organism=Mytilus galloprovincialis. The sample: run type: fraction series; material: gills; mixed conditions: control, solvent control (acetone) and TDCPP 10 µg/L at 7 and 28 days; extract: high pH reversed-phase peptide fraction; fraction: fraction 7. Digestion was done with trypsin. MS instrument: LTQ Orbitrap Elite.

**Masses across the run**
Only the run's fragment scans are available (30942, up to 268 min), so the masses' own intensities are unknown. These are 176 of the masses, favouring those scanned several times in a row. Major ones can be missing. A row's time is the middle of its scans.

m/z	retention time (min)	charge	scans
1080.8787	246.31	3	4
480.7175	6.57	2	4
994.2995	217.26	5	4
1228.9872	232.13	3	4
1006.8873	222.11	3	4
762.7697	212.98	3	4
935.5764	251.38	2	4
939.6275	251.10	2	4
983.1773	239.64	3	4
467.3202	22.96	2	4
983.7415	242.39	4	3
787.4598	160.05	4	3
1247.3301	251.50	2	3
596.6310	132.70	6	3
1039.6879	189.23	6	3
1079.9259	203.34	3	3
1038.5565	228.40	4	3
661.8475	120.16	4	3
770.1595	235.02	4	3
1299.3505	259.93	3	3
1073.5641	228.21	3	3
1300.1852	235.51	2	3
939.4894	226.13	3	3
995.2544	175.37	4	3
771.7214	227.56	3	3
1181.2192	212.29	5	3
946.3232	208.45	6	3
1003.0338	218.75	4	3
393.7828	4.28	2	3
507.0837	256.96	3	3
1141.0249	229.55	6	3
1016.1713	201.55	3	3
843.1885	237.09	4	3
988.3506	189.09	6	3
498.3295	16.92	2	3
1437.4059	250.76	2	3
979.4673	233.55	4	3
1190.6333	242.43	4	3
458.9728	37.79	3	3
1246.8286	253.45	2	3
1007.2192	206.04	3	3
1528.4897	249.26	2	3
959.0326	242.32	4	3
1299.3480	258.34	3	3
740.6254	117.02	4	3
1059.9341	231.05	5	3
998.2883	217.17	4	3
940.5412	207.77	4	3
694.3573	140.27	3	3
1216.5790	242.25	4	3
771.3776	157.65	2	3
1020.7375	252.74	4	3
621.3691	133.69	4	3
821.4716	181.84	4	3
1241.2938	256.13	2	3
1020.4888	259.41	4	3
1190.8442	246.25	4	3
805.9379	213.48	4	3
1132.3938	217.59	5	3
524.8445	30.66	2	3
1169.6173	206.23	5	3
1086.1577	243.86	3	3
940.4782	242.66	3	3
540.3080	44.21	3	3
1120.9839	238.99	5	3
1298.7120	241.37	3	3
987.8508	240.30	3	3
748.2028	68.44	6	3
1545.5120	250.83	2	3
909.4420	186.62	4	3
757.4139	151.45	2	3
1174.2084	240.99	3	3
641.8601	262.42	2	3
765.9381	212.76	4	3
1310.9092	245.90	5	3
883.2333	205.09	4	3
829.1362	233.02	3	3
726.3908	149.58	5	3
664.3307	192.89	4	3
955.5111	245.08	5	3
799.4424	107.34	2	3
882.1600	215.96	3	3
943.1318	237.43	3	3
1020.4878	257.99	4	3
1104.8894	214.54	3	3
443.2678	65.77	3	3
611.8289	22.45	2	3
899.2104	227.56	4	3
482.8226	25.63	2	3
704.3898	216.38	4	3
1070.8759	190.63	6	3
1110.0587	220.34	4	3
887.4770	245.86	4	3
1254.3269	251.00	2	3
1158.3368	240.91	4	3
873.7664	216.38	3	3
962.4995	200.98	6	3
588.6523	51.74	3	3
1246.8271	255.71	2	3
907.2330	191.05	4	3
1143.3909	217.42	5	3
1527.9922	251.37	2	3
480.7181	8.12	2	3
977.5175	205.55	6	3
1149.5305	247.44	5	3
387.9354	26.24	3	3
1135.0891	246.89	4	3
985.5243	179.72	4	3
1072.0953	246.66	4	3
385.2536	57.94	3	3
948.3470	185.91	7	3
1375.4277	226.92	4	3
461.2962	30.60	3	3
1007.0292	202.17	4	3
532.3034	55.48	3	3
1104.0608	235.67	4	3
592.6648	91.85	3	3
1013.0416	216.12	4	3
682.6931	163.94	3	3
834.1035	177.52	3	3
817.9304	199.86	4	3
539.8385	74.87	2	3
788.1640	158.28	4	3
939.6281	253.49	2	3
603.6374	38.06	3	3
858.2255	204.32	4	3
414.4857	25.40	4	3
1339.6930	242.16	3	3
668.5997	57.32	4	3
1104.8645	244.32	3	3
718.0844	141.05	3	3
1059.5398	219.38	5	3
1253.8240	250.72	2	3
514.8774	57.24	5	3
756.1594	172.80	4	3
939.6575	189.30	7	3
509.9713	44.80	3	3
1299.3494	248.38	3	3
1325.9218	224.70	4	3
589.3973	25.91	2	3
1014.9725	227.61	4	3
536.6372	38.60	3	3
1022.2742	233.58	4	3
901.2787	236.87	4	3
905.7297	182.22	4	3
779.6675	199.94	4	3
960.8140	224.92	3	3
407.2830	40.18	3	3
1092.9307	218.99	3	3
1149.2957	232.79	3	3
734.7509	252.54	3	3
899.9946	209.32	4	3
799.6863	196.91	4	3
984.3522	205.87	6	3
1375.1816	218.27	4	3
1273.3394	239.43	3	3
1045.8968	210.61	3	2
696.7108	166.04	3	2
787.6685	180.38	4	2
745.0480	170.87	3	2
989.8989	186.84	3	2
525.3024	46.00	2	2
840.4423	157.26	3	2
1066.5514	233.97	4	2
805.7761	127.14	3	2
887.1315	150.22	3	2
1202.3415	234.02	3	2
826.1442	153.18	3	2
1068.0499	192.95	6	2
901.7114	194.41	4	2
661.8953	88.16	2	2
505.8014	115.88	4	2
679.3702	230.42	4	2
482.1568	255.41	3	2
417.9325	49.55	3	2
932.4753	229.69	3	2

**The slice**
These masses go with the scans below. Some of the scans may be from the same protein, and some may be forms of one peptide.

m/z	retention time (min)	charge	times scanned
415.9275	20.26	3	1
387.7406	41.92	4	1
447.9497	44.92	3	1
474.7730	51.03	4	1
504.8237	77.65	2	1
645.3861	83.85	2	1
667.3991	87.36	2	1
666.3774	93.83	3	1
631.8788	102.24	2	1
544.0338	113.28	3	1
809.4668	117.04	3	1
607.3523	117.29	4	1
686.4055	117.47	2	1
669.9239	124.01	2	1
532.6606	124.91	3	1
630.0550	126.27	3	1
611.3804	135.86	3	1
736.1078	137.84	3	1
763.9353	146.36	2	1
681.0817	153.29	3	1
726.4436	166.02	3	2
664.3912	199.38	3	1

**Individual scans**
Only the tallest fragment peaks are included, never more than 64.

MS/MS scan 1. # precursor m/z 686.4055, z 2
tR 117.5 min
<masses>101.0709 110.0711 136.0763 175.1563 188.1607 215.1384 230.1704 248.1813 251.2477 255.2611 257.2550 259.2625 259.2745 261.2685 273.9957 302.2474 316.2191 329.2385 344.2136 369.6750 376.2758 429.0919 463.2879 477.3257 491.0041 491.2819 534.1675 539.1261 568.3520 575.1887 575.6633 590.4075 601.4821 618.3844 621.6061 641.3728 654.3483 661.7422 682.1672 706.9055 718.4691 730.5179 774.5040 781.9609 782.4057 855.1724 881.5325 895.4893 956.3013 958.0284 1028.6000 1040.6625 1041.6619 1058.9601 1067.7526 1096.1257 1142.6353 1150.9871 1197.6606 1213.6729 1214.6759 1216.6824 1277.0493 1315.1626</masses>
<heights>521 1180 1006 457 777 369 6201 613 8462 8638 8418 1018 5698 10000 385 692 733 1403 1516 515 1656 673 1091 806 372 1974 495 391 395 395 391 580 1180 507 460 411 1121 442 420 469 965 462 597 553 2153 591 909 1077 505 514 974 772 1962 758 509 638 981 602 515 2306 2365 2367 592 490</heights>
Sequence: [+229.1629]-NFYQLTK[+229.1629] 0.99
Source protein: Cytochrome P450 (MGAL_10B010000, A0A8B6EJN2)
Peak annotations: 101.07 is imm. Q, 136.08 is imm. Y, 230.17 is intact tag, 316.22 is a1, 344.21 is b1, 376.28 is y1, 463.29 is a2, 477.33 is y2, 491.28 is b2, 590.41 is y3, 654.35 is b3, 718.47 is y4, 782.41 is b4, 881.53 is y5, 895.49 is b5, 1028.60 is y6

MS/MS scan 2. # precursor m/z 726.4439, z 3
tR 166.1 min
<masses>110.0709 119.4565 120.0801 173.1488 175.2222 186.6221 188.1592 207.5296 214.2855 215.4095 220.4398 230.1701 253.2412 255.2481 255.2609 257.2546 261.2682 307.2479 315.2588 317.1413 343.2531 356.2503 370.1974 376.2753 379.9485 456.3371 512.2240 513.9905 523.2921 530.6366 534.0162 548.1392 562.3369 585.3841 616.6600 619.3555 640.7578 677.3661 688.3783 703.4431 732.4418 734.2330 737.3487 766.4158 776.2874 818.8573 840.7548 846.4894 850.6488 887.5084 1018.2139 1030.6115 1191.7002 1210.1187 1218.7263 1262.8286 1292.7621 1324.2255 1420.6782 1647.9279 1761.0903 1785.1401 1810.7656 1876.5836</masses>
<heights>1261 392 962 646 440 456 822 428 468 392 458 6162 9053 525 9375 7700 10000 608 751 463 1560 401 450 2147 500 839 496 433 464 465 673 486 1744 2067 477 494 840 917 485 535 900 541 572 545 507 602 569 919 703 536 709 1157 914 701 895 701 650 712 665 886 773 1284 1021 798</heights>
Sequence: [+229.1629]-LLEFNLALK[+229.1629]DADK[+229.1629] 0.99
Source protein: Stress-induced-phosphoprotein 1 (MGAL_10B006565, A0A8B6HJH3)
Peak annotations: 120.08 is imm. F, 230.17 is intact tag, 315.26 is a1, 343.25 is b1, 376.28 is y1, 456.34 is b2, 562.34 is y3, 585.38 is b3, 677.37 is y4, 732.44 is b4, 846.49 is b5, 1030.61 is b7, 1218.73 is y7

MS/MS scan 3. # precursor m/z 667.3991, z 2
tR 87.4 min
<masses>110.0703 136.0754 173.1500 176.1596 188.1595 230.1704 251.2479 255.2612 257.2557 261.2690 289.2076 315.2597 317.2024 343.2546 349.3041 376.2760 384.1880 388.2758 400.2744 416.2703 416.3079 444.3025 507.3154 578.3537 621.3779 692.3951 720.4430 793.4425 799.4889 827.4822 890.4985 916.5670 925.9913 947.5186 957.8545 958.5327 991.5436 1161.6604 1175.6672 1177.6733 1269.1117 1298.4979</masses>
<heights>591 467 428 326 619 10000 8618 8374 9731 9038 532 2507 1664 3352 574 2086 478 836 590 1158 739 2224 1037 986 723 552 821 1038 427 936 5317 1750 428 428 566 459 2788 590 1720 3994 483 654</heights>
Sequence: [+229.1629]-ITPTNAMK[+229.1629] 0.99
Source protein: U1 small nuclear ribonucleoprotein A (MGAL_10B086319, A0A8B6CJM7)
Peak annotations: 230.17 is intact tag, 315.26 is a1, 343.25 is b1, 376.28 is y1, 384.19 is internal PTNA, 416.31 is a2, 444.30 is b2, 507.32 is y2, 578.35 is y3, 692.40 is y4, 793.44 is y5, 799.49 is a6, 827.48 is b6, 890.50 is y6, 958.53 is b7, 991.54 is y7

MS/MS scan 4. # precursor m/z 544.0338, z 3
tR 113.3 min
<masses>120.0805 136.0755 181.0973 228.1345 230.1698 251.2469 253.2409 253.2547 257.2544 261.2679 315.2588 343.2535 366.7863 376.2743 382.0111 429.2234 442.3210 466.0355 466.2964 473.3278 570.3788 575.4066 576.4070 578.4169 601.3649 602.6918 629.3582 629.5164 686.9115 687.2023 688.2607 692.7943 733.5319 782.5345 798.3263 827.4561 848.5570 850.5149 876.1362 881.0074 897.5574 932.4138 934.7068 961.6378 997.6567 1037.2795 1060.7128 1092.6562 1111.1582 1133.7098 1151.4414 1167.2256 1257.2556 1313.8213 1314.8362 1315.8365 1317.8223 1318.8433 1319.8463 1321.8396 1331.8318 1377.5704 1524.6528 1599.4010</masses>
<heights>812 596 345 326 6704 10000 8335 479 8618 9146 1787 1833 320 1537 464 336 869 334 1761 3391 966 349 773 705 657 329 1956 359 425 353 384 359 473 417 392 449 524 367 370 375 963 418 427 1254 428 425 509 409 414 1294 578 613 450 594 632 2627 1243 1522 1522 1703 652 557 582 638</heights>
Sequence: [+229.1629]-IVQVLDK[+229.1629]K[+229.1629] 0.90
Source protein: Stress-induced-phosphoprotein 1 (MGAL_10B006565, A0A8B6HJH3)
Peak annotations: 230.17 is intact tag, 315.26 is a1, 343.25 is b1, 376.27 is y1, 442.32 is b2, 570.38 is b3, 733.53 is y2, 782.53 is b5, 848.56 is y3, 897.56 is b6, 961.64 is y4, 1060.71 is y5

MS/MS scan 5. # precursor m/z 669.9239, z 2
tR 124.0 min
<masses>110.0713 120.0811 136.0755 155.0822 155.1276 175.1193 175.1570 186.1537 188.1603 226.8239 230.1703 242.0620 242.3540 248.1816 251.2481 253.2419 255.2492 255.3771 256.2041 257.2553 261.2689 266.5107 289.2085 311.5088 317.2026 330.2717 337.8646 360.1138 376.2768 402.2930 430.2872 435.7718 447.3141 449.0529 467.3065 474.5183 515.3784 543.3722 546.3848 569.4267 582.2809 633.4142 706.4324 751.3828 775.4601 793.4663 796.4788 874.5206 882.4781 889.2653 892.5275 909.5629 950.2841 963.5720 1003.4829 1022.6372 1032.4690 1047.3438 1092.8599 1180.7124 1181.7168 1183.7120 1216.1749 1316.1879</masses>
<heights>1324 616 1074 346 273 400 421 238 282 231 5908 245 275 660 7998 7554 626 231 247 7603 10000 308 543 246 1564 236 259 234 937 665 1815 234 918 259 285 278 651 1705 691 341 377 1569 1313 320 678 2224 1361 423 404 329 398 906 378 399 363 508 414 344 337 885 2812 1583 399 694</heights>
Sequence: [+229.1629]-SLLTTFAK[+229.1629] 0.95
Source protein: Homeobox domain-containing protein (MGAL_10B015855, A0A8B6EE98)
Peak annotations: 120.08 is imm. F, 230.17 is intact tag, 289.21 is a1, 317.20 is b1, 376.28 is y1, 402.29 is a2, 430.29 is b2, 447.31 is y2, 515.38 is a3, 543.37 is b3, 796.48 is y5, 874.52 is b6-H2O, 909.56 is y6, 963.57 is b7

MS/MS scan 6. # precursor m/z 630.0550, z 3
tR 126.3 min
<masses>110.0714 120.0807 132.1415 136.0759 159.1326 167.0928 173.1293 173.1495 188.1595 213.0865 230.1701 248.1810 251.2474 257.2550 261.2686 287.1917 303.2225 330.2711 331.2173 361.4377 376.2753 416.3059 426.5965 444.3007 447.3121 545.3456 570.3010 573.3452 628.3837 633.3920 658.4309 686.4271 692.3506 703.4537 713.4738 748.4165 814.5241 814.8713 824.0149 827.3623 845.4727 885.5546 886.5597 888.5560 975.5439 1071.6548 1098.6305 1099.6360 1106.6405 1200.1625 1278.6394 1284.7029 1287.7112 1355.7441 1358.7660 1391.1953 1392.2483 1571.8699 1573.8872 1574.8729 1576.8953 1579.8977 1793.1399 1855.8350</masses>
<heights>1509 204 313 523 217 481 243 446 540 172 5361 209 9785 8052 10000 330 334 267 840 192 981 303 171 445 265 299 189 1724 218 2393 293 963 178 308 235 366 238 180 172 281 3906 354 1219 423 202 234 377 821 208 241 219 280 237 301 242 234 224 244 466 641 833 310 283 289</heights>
Sequence: [+229.1629]-TIEIK[+229.1629]PDWAK[+229.1629] 0.99
Source protein: Stress-induced-phosphoprotein 1 (MGAL_10B006565, A0A8B6HJH3)
Peak annotations: 230.17 is intact tag, 303.22 is a1, 331.22 is b1, 376.28 is y1, 416.31 is a2, 444.30 is b2, 447.31 is y2, 545.35 is a3, 573.35 is b3, 628.38 is b7 2+, 633.39 is y3, 658.43 is a4, 686.43 is b4, 713.47 is internal IEIK[+229.1629], 748.42 is y4, 845.47 is y5

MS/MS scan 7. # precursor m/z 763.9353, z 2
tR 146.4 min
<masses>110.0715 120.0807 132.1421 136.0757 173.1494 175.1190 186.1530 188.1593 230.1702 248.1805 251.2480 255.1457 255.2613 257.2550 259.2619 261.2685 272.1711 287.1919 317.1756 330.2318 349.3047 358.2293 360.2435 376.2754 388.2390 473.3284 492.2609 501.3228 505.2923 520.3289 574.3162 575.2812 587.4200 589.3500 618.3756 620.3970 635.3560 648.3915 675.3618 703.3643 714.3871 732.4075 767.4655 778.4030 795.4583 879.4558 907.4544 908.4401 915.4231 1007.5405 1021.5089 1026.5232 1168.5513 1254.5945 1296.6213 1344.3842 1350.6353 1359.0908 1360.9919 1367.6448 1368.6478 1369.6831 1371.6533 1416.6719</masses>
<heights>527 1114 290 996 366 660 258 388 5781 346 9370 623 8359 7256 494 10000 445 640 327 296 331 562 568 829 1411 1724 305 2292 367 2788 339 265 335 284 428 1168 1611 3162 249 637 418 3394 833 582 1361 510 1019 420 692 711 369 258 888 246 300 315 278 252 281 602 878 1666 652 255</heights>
Sequence: [+229.1629]-GTLFFPN[+0.9840]GSK[+229.1629] 0.99
Source protein: MORN repeat-containing protein 5 (MGAL_10B077355, A0A8B6CAQ2)
Peak annotations: 120.08 is imm. F, 230.17 is intact tag, 287.19 is b1, 360.24 is a2, 376.28 is y1, 388.24 is b2, 473.33 is a3, 501.32 is b3, 520.33 is y3, 620.40 is a4, 635.36 is y4, 648.39 is b4, 732.41 is y5, 767.47 is a5, 795.46 is b5, 1007.54 is b7

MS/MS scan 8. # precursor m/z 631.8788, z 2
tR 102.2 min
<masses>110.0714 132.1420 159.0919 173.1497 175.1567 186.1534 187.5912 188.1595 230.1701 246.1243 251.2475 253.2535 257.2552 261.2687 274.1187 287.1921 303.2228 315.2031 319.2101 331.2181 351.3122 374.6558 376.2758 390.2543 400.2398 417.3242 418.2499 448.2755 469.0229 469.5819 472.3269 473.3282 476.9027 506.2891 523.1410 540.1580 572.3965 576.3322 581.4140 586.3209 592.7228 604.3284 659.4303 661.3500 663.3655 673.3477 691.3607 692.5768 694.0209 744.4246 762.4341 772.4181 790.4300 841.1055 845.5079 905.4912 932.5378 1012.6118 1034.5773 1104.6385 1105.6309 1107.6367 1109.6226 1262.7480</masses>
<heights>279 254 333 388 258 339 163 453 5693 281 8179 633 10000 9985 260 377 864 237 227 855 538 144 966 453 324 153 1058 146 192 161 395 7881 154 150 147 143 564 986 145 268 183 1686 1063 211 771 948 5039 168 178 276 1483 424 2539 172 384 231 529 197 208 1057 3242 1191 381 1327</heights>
Sequence: [+229.1629]-TSWSVPK[+229.1629] 0.99
Source protein: Uncharacterized protein (MGAL_10B007154, A0A8B6E653)
Peak annotations: 159.09 is imm. W, 230.17 is intact tag, 303.22 is a1, 331.22 is b1, 376.28 is y1, 390.25 is a2, 400.24 is b2-H2O, 418.25 is b2, 473.33 is y2, 572.40 is y3, 576.33 is a3, 586.32 is b3-H2O, 604.33 is b3, 659.43 is y4, 663.37 is a4, 673.35 is b4-H2O, 691.36 is b4, 762.43 is a5, 772.42 is b5-H2O, 790.43 is b5, 845.51 is y5, 932.54 is y6, 1262.75 is precursor

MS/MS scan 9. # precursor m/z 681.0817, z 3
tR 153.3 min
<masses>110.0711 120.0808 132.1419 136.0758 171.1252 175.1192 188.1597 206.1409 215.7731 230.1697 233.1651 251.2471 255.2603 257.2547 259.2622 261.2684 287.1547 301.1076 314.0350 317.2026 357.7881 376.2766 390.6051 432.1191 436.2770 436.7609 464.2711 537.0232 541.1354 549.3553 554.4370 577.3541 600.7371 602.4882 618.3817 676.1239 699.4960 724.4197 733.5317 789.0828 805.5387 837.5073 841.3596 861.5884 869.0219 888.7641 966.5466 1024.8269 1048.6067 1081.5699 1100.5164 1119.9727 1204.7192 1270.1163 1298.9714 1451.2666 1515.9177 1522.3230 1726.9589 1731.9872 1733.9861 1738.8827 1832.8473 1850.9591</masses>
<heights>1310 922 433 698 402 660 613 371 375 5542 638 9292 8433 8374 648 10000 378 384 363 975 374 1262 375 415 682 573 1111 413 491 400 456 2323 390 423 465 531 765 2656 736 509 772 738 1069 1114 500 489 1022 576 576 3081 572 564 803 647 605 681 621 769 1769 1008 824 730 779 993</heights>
Sequence: [+229.1629]-SFLFLEDVQK[+229.1629]K[+229.1629] 0.99
Source protein: Signal transducer and activator of transcription 5B (MGAL_10B092482, A0A8B6EWX1)
Peak annotations: 120.08 is imm. F, 230.17 is intact tag, 317.20 is b1, 376.28 is y1, 436.28 is a2, 464.27 is b2, 549.36 is a3, 577.35 is b3, 724.42 is b4, 733.53 is y2, 837.51 is b5, 861.59 is y3, 966.55 is b6, 1081.57 is b7, 1204.72 is y6

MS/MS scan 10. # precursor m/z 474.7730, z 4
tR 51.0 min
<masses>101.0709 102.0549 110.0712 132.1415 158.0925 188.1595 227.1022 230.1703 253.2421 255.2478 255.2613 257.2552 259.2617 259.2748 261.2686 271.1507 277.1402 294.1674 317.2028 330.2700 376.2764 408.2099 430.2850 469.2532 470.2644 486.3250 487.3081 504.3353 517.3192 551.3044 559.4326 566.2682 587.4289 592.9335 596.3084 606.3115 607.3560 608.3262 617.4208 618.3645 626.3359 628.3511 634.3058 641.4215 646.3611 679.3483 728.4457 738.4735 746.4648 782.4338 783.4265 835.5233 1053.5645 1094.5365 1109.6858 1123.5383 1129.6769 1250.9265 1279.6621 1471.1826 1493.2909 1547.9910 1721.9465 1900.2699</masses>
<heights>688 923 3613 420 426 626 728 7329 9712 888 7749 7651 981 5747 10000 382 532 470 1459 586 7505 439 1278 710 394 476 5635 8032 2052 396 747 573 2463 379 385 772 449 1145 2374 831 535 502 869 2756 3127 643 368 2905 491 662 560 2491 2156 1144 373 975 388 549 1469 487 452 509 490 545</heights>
Sequence: [+229.1629]-SLSEHRNPEIQK[+229.1629] 0.99
Source protein: Stress-induced-phosphoprotein 1 (MGAL_10B006565, A0A8B6HJH3)
Peak annotations: 101.07 is imm. Q, 102.05 is imm. E, 110.07 is imm. H, 230.17 is intact tag, 317.20 is b1, 376.28 is y1, 408.21 is internal HRN, 430.29 is b2, 470.26 is b6 2+, 486.33 is y2-H2O, 487.31 is y2-NH3, 504.34 is y2, 517.32 is b3, 617.42 is y3, 618.36 is a4, 628.35 is b4-H2O, 646.36 is b4, 728.45 is y4-H2O, 746.46 is y4, 783.43 is b5, 1053.56 is b7, 1279.66 is b9

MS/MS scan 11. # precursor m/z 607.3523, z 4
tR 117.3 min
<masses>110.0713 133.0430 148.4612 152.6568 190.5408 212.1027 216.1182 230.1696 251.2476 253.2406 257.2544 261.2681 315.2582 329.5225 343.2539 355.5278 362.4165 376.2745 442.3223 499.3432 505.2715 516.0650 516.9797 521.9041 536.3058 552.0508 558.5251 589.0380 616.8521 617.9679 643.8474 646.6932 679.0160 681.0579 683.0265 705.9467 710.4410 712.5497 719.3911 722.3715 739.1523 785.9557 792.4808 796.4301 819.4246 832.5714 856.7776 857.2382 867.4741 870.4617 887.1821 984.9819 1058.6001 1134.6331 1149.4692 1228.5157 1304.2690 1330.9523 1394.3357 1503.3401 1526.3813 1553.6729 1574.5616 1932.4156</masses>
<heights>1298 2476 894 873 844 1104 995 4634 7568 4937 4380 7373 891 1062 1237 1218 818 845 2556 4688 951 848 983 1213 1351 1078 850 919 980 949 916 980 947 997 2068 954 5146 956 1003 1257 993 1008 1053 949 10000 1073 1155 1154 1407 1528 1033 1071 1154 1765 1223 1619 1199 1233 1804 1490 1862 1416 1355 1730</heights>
Sequence: [+229.1629]-LVGPNC[+57.0215]PGIIK[+229.1629]PGEC[+57.0215]K[+229.1629] 0.99
Source protein: Succinate--CoA ligase [ADP/GDP-forming] subunit alpha, mitochondrial (MGAL_10B010943, A0A8B6FPV0)
Peak annotations: 133.04 is imm. C(cam), 230.17 is intact tag, 315.26 is a1, 343.25 is b1, 376.27 is y1, 442.32 is b2, 499.34 is b3, 536.31 is y2, 710.44 is b5, 722.37 is y4, 819.42 is y5, 870.46 is b6

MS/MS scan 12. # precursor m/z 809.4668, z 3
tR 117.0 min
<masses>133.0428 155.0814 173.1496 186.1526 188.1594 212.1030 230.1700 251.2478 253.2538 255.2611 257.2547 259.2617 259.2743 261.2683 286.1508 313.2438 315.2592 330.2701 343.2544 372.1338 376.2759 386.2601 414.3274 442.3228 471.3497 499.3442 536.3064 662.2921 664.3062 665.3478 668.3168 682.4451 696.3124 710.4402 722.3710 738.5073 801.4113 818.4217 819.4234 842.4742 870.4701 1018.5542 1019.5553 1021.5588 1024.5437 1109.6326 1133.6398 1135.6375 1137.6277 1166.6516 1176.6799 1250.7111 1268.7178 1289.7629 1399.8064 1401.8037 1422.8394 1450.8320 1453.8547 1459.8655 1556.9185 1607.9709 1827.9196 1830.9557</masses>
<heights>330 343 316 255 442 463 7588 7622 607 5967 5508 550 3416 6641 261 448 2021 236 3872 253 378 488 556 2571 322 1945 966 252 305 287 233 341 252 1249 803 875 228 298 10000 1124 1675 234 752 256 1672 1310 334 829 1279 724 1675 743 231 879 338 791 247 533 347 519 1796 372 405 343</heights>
Same neutral mass as scan 11, in a different charge state and at about the same time. Shared peaks include scan 11's b2, b3, b5, b6, y1, y2, y4 and y5.
Sequence: [+229.1629]-LVGPNC[+57.0215]PGIIK[+229.1629]PGEC[+57.0215]K[+229.1629] 0.99
Source protein: Succinate--CoA ligase [ADP/GDP-forming] subunit alpha, mitochondrial (MGAL_10B010943, A0A8B6FPV0)
Peak annotations: 133.04 is imm. C(cam), 155.08 is internal GP, 212.10 is internal PN, 230.17 is intact tag, 315.26 is a1, 343.25 is b1, 372.13 is internal PNC[+57.0215], 376.28 is y1, 414.33 is a2, 442.32 is b2, 471.35 is a3, 499.34 is b3, 536.31 is y2, 665.35 is y3, 682.45 is a5, 710.44 is b5, 722.37 is y4, 738.51 is internal PGIIK[+229.1629], 801.41 is y5-H2O, 819.42 is y5, 842.47 is a6, 870.47 is b6, 1024.54 is b8, 1109.63 is a9, 1137.63 is b9, 1176.68 is y6, 1250.71 is b10, 1289.76 is y7, 1459.87 is y9, 1556.92 is y10, 1607.97 is b11

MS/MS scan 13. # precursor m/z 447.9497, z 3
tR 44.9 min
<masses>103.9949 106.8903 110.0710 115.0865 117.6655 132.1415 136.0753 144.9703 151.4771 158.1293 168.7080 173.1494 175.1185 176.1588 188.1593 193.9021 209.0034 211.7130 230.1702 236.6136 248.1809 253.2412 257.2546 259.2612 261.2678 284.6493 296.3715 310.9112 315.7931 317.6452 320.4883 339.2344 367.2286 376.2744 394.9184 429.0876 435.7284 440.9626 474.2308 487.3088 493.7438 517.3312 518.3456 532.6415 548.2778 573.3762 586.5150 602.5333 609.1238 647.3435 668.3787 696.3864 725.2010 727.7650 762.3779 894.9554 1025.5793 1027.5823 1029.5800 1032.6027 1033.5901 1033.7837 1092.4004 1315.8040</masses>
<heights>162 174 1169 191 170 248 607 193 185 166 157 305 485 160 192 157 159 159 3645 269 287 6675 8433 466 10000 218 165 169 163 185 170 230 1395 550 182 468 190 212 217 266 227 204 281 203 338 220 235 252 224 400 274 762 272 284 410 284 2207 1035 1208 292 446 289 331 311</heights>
Sequence: not identified

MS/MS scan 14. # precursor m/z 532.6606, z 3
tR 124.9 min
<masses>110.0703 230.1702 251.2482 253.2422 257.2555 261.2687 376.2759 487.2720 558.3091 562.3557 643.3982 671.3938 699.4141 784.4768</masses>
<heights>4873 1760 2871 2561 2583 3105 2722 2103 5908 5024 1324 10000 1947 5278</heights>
Sequence: [+229.1629]-QEALIIHWK[+229.1629] 0.99
Source protein: Signal transducer and activator of transcription 5B (MGAL_10B092482, A0A8B6EWX1)
Peak annotations: 110.07 is imm. H, 230.17 is intact tag, 376.28 is y1, 487.27 is b2, 558.31 is b3, 562.36 is y2, 643.40 is a4, 671.39 is b4, 699.41 is y3, 784.48 is b5

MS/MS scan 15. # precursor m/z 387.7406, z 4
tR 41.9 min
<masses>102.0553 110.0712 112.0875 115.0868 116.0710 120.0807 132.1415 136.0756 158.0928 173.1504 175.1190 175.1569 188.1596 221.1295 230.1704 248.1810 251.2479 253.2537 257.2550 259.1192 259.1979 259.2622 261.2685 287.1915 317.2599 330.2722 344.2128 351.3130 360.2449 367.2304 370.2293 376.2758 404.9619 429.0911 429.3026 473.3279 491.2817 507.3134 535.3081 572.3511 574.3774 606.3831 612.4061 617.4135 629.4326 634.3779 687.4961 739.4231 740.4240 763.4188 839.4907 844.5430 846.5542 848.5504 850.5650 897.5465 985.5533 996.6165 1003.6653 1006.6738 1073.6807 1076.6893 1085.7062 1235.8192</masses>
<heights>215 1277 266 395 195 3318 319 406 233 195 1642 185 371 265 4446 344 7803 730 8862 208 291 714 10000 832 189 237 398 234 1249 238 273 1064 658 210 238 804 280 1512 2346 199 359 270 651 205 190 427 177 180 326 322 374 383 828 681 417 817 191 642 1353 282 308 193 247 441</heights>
Sequence: [+229.1629]-GTFVERPK[+229.1629]R 0.90
Source protein: U1 small nuclear ribonucleoprotein A (MGAL_10B086319, A0A8B6CJM7)
Peak annotations: 102.06 is imm. E, 112.09 is imm. R-NH3, 120.08 is imm. F, 158.09 is y1-NH3, 175.12 is y1, 230.17 is intact tag, 259.20 is a1, 287.19 is b1, 360.24 is a2, 370.23 is b2-H2O, 507.31 is a3, 535.31 is b3, 572.35 is y7-NH3 2+, 606.38 is a4, 612.41 is y3-NH3, 629.43 is y3, 634.38 is b4, 763.42 is b5, 897.55 is y5-NH3, 996.62 is y6-NH3

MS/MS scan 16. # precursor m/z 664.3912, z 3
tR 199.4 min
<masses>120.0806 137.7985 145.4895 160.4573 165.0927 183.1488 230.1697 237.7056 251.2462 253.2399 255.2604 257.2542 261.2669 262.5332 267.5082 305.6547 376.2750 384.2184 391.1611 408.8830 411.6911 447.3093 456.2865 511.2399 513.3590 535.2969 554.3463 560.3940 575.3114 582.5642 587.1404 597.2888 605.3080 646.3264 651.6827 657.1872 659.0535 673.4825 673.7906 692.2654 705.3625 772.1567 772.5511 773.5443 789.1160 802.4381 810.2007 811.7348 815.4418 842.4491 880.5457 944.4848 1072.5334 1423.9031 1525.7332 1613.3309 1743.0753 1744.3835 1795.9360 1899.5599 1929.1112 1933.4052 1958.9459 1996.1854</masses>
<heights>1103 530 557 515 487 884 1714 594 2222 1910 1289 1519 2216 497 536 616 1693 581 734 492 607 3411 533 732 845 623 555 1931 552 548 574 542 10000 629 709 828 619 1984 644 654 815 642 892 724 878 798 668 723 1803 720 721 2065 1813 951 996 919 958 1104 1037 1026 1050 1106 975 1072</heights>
Sequence: [+229.1629]-SSSNPLEQFVLLAK[+229.1629] 0.99
Source protein: COP9 signalosome complex subunit 7 (MGAL_10B051047, A0A8B6E3P9)
Peak annotations: 120.08 is imm. F, 230.17 is intact tag, 376.28 is y1, 447.31 is y2, 560.39 is y3, 605.31 is b4, 673.48 is y4, 772.55 is y5, 815.44 is b6, 944.48 is b7, 1072.53 is b8

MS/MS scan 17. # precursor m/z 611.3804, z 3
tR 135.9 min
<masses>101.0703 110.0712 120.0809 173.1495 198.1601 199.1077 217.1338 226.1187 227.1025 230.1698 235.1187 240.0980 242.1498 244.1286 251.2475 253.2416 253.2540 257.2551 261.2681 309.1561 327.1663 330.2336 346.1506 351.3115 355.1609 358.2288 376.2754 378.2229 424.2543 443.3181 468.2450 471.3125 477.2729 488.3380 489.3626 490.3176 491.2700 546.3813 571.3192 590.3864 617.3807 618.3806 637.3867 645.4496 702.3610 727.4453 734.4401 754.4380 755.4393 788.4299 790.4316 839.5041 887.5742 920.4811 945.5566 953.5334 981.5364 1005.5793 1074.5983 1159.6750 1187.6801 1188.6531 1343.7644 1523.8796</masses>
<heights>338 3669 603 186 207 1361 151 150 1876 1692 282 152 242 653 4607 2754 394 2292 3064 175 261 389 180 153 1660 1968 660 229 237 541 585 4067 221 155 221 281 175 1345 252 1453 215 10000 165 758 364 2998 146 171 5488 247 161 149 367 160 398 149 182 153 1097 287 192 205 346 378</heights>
Sequence: [+229.1629]-K[+229.1629]GWDEIVGIK[+229.1629] 0.90
Source protein: MORN repeat-containing protein 5 (MGAL_10B077355, A0A8B6CAQ2)
Peak annotations: 230.17 is intact tag, 376.28 is y1, 489.36 is y2, 546.38 is y3, 645.45 is y4, 887.57 is y6, 945.56 is b4, 1074.60 is b5, 1187.68 is b6, 1343.76 is b8

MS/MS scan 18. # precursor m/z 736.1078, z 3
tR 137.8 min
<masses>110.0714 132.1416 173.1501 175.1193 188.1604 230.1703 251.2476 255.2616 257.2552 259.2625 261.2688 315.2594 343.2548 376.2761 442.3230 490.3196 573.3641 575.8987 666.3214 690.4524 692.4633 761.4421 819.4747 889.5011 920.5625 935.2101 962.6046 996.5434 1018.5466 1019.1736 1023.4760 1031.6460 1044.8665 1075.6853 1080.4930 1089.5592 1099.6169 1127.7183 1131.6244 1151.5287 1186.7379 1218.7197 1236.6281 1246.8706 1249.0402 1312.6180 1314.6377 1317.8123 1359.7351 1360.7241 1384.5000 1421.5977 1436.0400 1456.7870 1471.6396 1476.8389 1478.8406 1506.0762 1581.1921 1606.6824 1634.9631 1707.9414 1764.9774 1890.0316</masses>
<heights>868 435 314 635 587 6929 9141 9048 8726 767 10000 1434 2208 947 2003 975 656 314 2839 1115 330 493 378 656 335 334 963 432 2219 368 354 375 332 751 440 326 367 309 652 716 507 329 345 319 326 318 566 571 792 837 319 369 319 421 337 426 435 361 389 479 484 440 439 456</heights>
Sequence: [+229.1629]-LVMSTQEILDK[+229.1629]NK[+229.1629] 0.99
Source protein: PUA domain protein (MGAL_10B037976, A0A8B6BM23)
Peak annotations: 230.17 is intact tag, 315.26 is a1, 343.25 is b1, 376.28 is y1, 442.32 is b2, 490.32 is y2, 573.36 is b3, 761.44 is b5, 889.50 is b6, 962.60 is y4, 1018.55 is b7, 1075.69 is y5, 1131.62 is b8, 1317.81 is y7, 1359.74 is b10, 1764.98 is y11

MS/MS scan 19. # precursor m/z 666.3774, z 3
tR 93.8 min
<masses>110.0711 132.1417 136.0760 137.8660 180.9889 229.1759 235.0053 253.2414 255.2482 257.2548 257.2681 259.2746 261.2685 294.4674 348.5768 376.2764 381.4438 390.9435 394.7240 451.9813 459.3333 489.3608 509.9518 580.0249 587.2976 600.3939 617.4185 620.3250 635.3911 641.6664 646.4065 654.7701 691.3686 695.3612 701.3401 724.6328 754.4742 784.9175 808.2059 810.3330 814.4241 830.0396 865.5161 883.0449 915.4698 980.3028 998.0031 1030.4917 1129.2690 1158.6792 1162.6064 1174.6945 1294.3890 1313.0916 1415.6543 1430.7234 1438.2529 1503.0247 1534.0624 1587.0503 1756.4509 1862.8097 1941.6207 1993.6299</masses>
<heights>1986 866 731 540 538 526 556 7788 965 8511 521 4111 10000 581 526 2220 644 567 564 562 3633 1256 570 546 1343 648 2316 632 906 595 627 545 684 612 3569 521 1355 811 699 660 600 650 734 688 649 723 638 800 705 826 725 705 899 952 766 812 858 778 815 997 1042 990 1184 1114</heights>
Sequence: [+229.1629]-NQDNITSLQHQLK[+229.1629] 0.99
Source protein: Bromo domain-containing protein (MGAL_10B017045, A0A8B6E4H6)
Peak annotations: 110.07 is imm. H, 376.28 is y1, 489.36 is y2, 587.30 is b3, 600.39 is y3-NH3, 617.42 is y3, 701.34 is b4, 754.47 is y4, 814.42 is b5, 865.52 is y5-NH3, 915.47 is b6

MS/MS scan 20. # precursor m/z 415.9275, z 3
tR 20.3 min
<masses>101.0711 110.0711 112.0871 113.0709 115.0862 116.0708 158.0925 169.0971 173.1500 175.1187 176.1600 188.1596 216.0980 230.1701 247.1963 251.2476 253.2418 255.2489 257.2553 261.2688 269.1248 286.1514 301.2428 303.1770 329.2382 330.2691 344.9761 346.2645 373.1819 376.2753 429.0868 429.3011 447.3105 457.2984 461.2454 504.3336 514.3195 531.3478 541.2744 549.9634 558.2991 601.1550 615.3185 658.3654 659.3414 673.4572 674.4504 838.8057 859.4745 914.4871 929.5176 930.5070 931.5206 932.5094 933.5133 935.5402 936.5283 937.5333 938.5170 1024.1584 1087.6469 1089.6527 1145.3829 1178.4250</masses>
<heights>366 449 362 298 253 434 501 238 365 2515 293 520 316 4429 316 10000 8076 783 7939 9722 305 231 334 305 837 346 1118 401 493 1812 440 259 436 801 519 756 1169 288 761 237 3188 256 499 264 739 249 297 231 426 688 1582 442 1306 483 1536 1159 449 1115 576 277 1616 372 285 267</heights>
Sequence: [+229.1629]-K[+229.1629]TPASQR 0.90
Source protein: U1 small nuclear ribonucleoprotein A (MGAL_10B086319, A0A8B6CJM7)
Peak annotations: 101.07 is imm. Q, 112.09 is imm. R-NH3, 158.09 is y1-NH3, 175.12 is y1, 230.17 is intact tag, 286.15 is y2-NH3, 303.18 is y2, 373.18 is y3-NH3, 461.25 is y4, 541.27 is y5-NH3, 558.30 is y5, 659.34 is y6

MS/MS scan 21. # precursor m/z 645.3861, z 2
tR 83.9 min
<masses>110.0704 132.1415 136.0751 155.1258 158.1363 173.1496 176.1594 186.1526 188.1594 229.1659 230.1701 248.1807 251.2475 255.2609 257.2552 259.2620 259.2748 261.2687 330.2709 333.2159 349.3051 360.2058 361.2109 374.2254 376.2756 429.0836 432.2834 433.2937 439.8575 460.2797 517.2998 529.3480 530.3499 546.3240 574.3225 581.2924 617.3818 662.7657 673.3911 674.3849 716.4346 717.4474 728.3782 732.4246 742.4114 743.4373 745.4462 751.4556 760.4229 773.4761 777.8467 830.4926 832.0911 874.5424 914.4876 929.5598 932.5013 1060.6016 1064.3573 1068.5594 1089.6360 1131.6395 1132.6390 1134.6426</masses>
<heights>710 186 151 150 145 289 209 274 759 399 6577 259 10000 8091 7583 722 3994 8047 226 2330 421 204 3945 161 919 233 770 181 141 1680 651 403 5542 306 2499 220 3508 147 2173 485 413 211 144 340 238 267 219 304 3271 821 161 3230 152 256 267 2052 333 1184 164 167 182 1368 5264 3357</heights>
Sequence: [+229.1629]-MVGGVSPGK[+229.1629] 0.99
Source protein: Succinate--CoA ligase [ADP/GDP-forming] subunit alpha, mitochondrial (MGAL_10B010943, A0A8B6FPV0)
Peak annotations: 230.17 is intact tag, 333.22 is a1, 361.21 is b1, 376.28 is y1, 432.28 is a2, 433.29 is y2, 460.28 is b2, 517.30 is b3, 530.35 is y3, 546.32 is a4, 574.32 is b4, 617.38 is y4, 673.39 is b5, 732.42 is a6, 742.41 is b6-H2O, 760.42 is b6, 773.48 is y6, 830.49 is y7, 929.56 is y8

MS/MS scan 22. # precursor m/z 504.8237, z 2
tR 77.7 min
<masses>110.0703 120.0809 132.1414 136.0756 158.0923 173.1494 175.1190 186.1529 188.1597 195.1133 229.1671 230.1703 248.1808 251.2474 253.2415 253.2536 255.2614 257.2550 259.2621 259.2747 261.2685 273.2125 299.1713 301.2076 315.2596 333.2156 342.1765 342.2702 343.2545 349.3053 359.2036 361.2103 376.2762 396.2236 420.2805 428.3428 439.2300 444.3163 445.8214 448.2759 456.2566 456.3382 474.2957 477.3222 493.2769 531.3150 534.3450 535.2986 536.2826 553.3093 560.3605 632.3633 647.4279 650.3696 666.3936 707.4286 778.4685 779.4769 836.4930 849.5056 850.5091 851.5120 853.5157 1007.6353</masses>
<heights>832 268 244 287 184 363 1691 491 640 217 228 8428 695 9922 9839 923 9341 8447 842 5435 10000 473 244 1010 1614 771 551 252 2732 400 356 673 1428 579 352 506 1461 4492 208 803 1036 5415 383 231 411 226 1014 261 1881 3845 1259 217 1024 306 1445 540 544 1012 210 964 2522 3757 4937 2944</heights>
Sequence: [+229.1629]-IIPPPSR 0.85
Source protein: Protein TBATA (MGAL_10B048686, A0A8B6BVV3)
Peak annotations: 158.09 is y1-NH3, 175.12 is y1, 230.17 is intact tag, 315.26 is a1, 342.18 is y3-NH3, 343.25 is b1, 359.20 is y3, 428.34 is a2, 439.23 is y4-NH3, 456.26 is y4, 456.34 is b2, 535.30 is y5-H2O, 536.28 is y5-NH3, 553.31 is y5, 666.39 is y6

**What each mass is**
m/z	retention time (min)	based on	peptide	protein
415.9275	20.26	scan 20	[+229.1629]-K[+229.1629]TPASQR	U1 small nuclear ribonucleoprotein A (A0A8B6CJM7)
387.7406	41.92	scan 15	[+229.1629]-GTFVERPK[+229.1629]R	U1 small nuclear ribonucleoprotein A (A0A8B6CJM7)
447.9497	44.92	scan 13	not assigned	-
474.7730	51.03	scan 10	[+229.1629]-SLSEHRNPEIQK[+229.1629]	Stress-induced-phosphoprotein 1 (A0A8B6HJH3)
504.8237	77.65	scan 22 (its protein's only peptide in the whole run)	[+229.1629]-IIPPPSR	Protein TBATA (A0A8B6BVV3) (rests on one peptide)
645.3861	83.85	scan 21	[+229.1629]-MVGGVSPGK[+229.1629]	Succinate--CoA ligase [ADP/GDP-forming] subunit alpha, mitochondrial (A0A8B6FPV0)
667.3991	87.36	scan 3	[+229.1629]-ITPTNAMK[+229.1629]	U1 small nuclear ribonucleoprotein A (A0A8B6CJM7)
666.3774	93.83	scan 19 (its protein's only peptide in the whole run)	[+229.1629]-NQDNITSLQHQLK[+229.1629]	Bromo domain-containing protein (A0A8B6E4H6) (rests on one peptide)
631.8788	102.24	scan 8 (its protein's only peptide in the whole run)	[+229.1629]-TSWSVPK[+229.1629]	Uncharacterized protein (A0A8B6E653) (rests on one peptide)
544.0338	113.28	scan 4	[+229.1629]-IVQVLDK[+229.1629]K[+229.1629]	Stress-induced-phosphoprotein 1 (A0A8B6HJH3)
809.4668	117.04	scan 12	[+229.1629]-LVGPNC[+57.0215]PGIIK[+229.1629]PGEC[+57.0215]K[+229.1629]	Succinate--CoA ligase [ADP/GDP-forming] subunit alpha, mitochondrial (A0A8B6FPV0)
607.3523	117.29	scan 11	[+229.1629]-LVGPNC[+57.0215]PGIIK[+229.1629]PGEC[+57.0215]K[+229.1629]	Succinate--CoA ligase [ADP/GDP-forming] subunit alpha, mitochondrial (A0A8B6FPV0)
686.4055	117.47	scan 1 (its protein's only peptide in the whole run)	[+229.1629]-NFYQLTK[+229.1629]	Cytochrome P450 (A0A8B6EJN2) (rests on one peptide)
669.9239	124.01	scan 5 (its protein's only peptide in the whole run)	[+229.1629]-SLLTTFAK[+229.1629]	Homeobox domain-containing protein (A0A8B6EE98) (rests on one peptide)
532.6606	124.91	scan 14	[+229.1629]-QEALIIHWK[+229.1629]	Signal transducer and activator of transcription 5B (A0A8B6EWX1)
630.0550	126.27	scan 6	[+229.1629]-TIEIK[+229.1629]PDWAK[+229.1629]	Stress-induced-phosphoprotein 1 (A0A8B6HJH3)
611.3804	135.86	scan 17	[+229.1629]-K[+229.1629]GWDEIVGIK[+229.1629]	MORN repeat-containing protein 5 (A0A8B6CAQ2)
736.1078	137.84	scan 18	[+229.1629]-LVMSTQEILDK[+229.1629]NK[+229.1629]	PUA domain protein (A0A8B6BM23)
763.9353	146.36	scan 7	[+229.1629]-GTLFFPN[+0.9840]GSK[+229.1629]	MORN repeat-containing protein 5 (A0A8B6CAQ2)
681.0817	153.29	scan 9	[+229.1629]-SFLFLEDVQK[+229.1629]K[+229.1629]	Signal transducer and activator of transcription 5B (A0A8B6EWX1)
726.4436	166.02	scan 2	[+229.1629]-LLEFNLALK[+229.1629]DADK[+229.1629]	Stress-induced-phosphoprotein 1 (A0A8B6HJH3)
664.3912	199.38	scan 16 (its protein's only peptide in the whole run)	[+229.1629]-SSSNPLEQFVLLAK[+229.1629]	COP9 signalosome complex subunit 7 (A0A8B6E3P9) (rests on one peptide)

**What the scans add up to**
- Scans 2, 4, 6 and 10: 4 peptides of Stress-induced-phosphoprotein 1 (MGAL_10B006565, A0A8B6HJH3). These scans cover residues 69-78, 343-362 and 424-436 of its 557 residues.
- Scans 3, 15 and 20: 3 peptides of U1 small nuclear ribonucleoprotein A (MGAL_10B086319, A0A8B6CJM7). These scans cover residues 96-104, 117-123 and 229-236 of its 242 residues.
- Scans 7 and 17: 2 peptides of MORN repeat-containing protein 5 (MGAL_10B077355, A0A8B6CAQ2). These scans cover residues 73-82 and 189-198 of its 206 residues.
- Scans 9 and 14: 2 peptides of Signal transducer and activator of transcription 5B (MGAL_10B092482, A0A8B6EWX1). These scans cover residues 244-252 and 341-351 of its 1598 residues.
- Scans 11, 12 and 21: 2 peptides of Succinate--CoA ligase [ADP/GDP-forming] subunit alpha, mitochondrial (MGAL_10B010943, A0A8B6FPV0). These scans cover residues 62-70 and 147-162 of its 344 residues.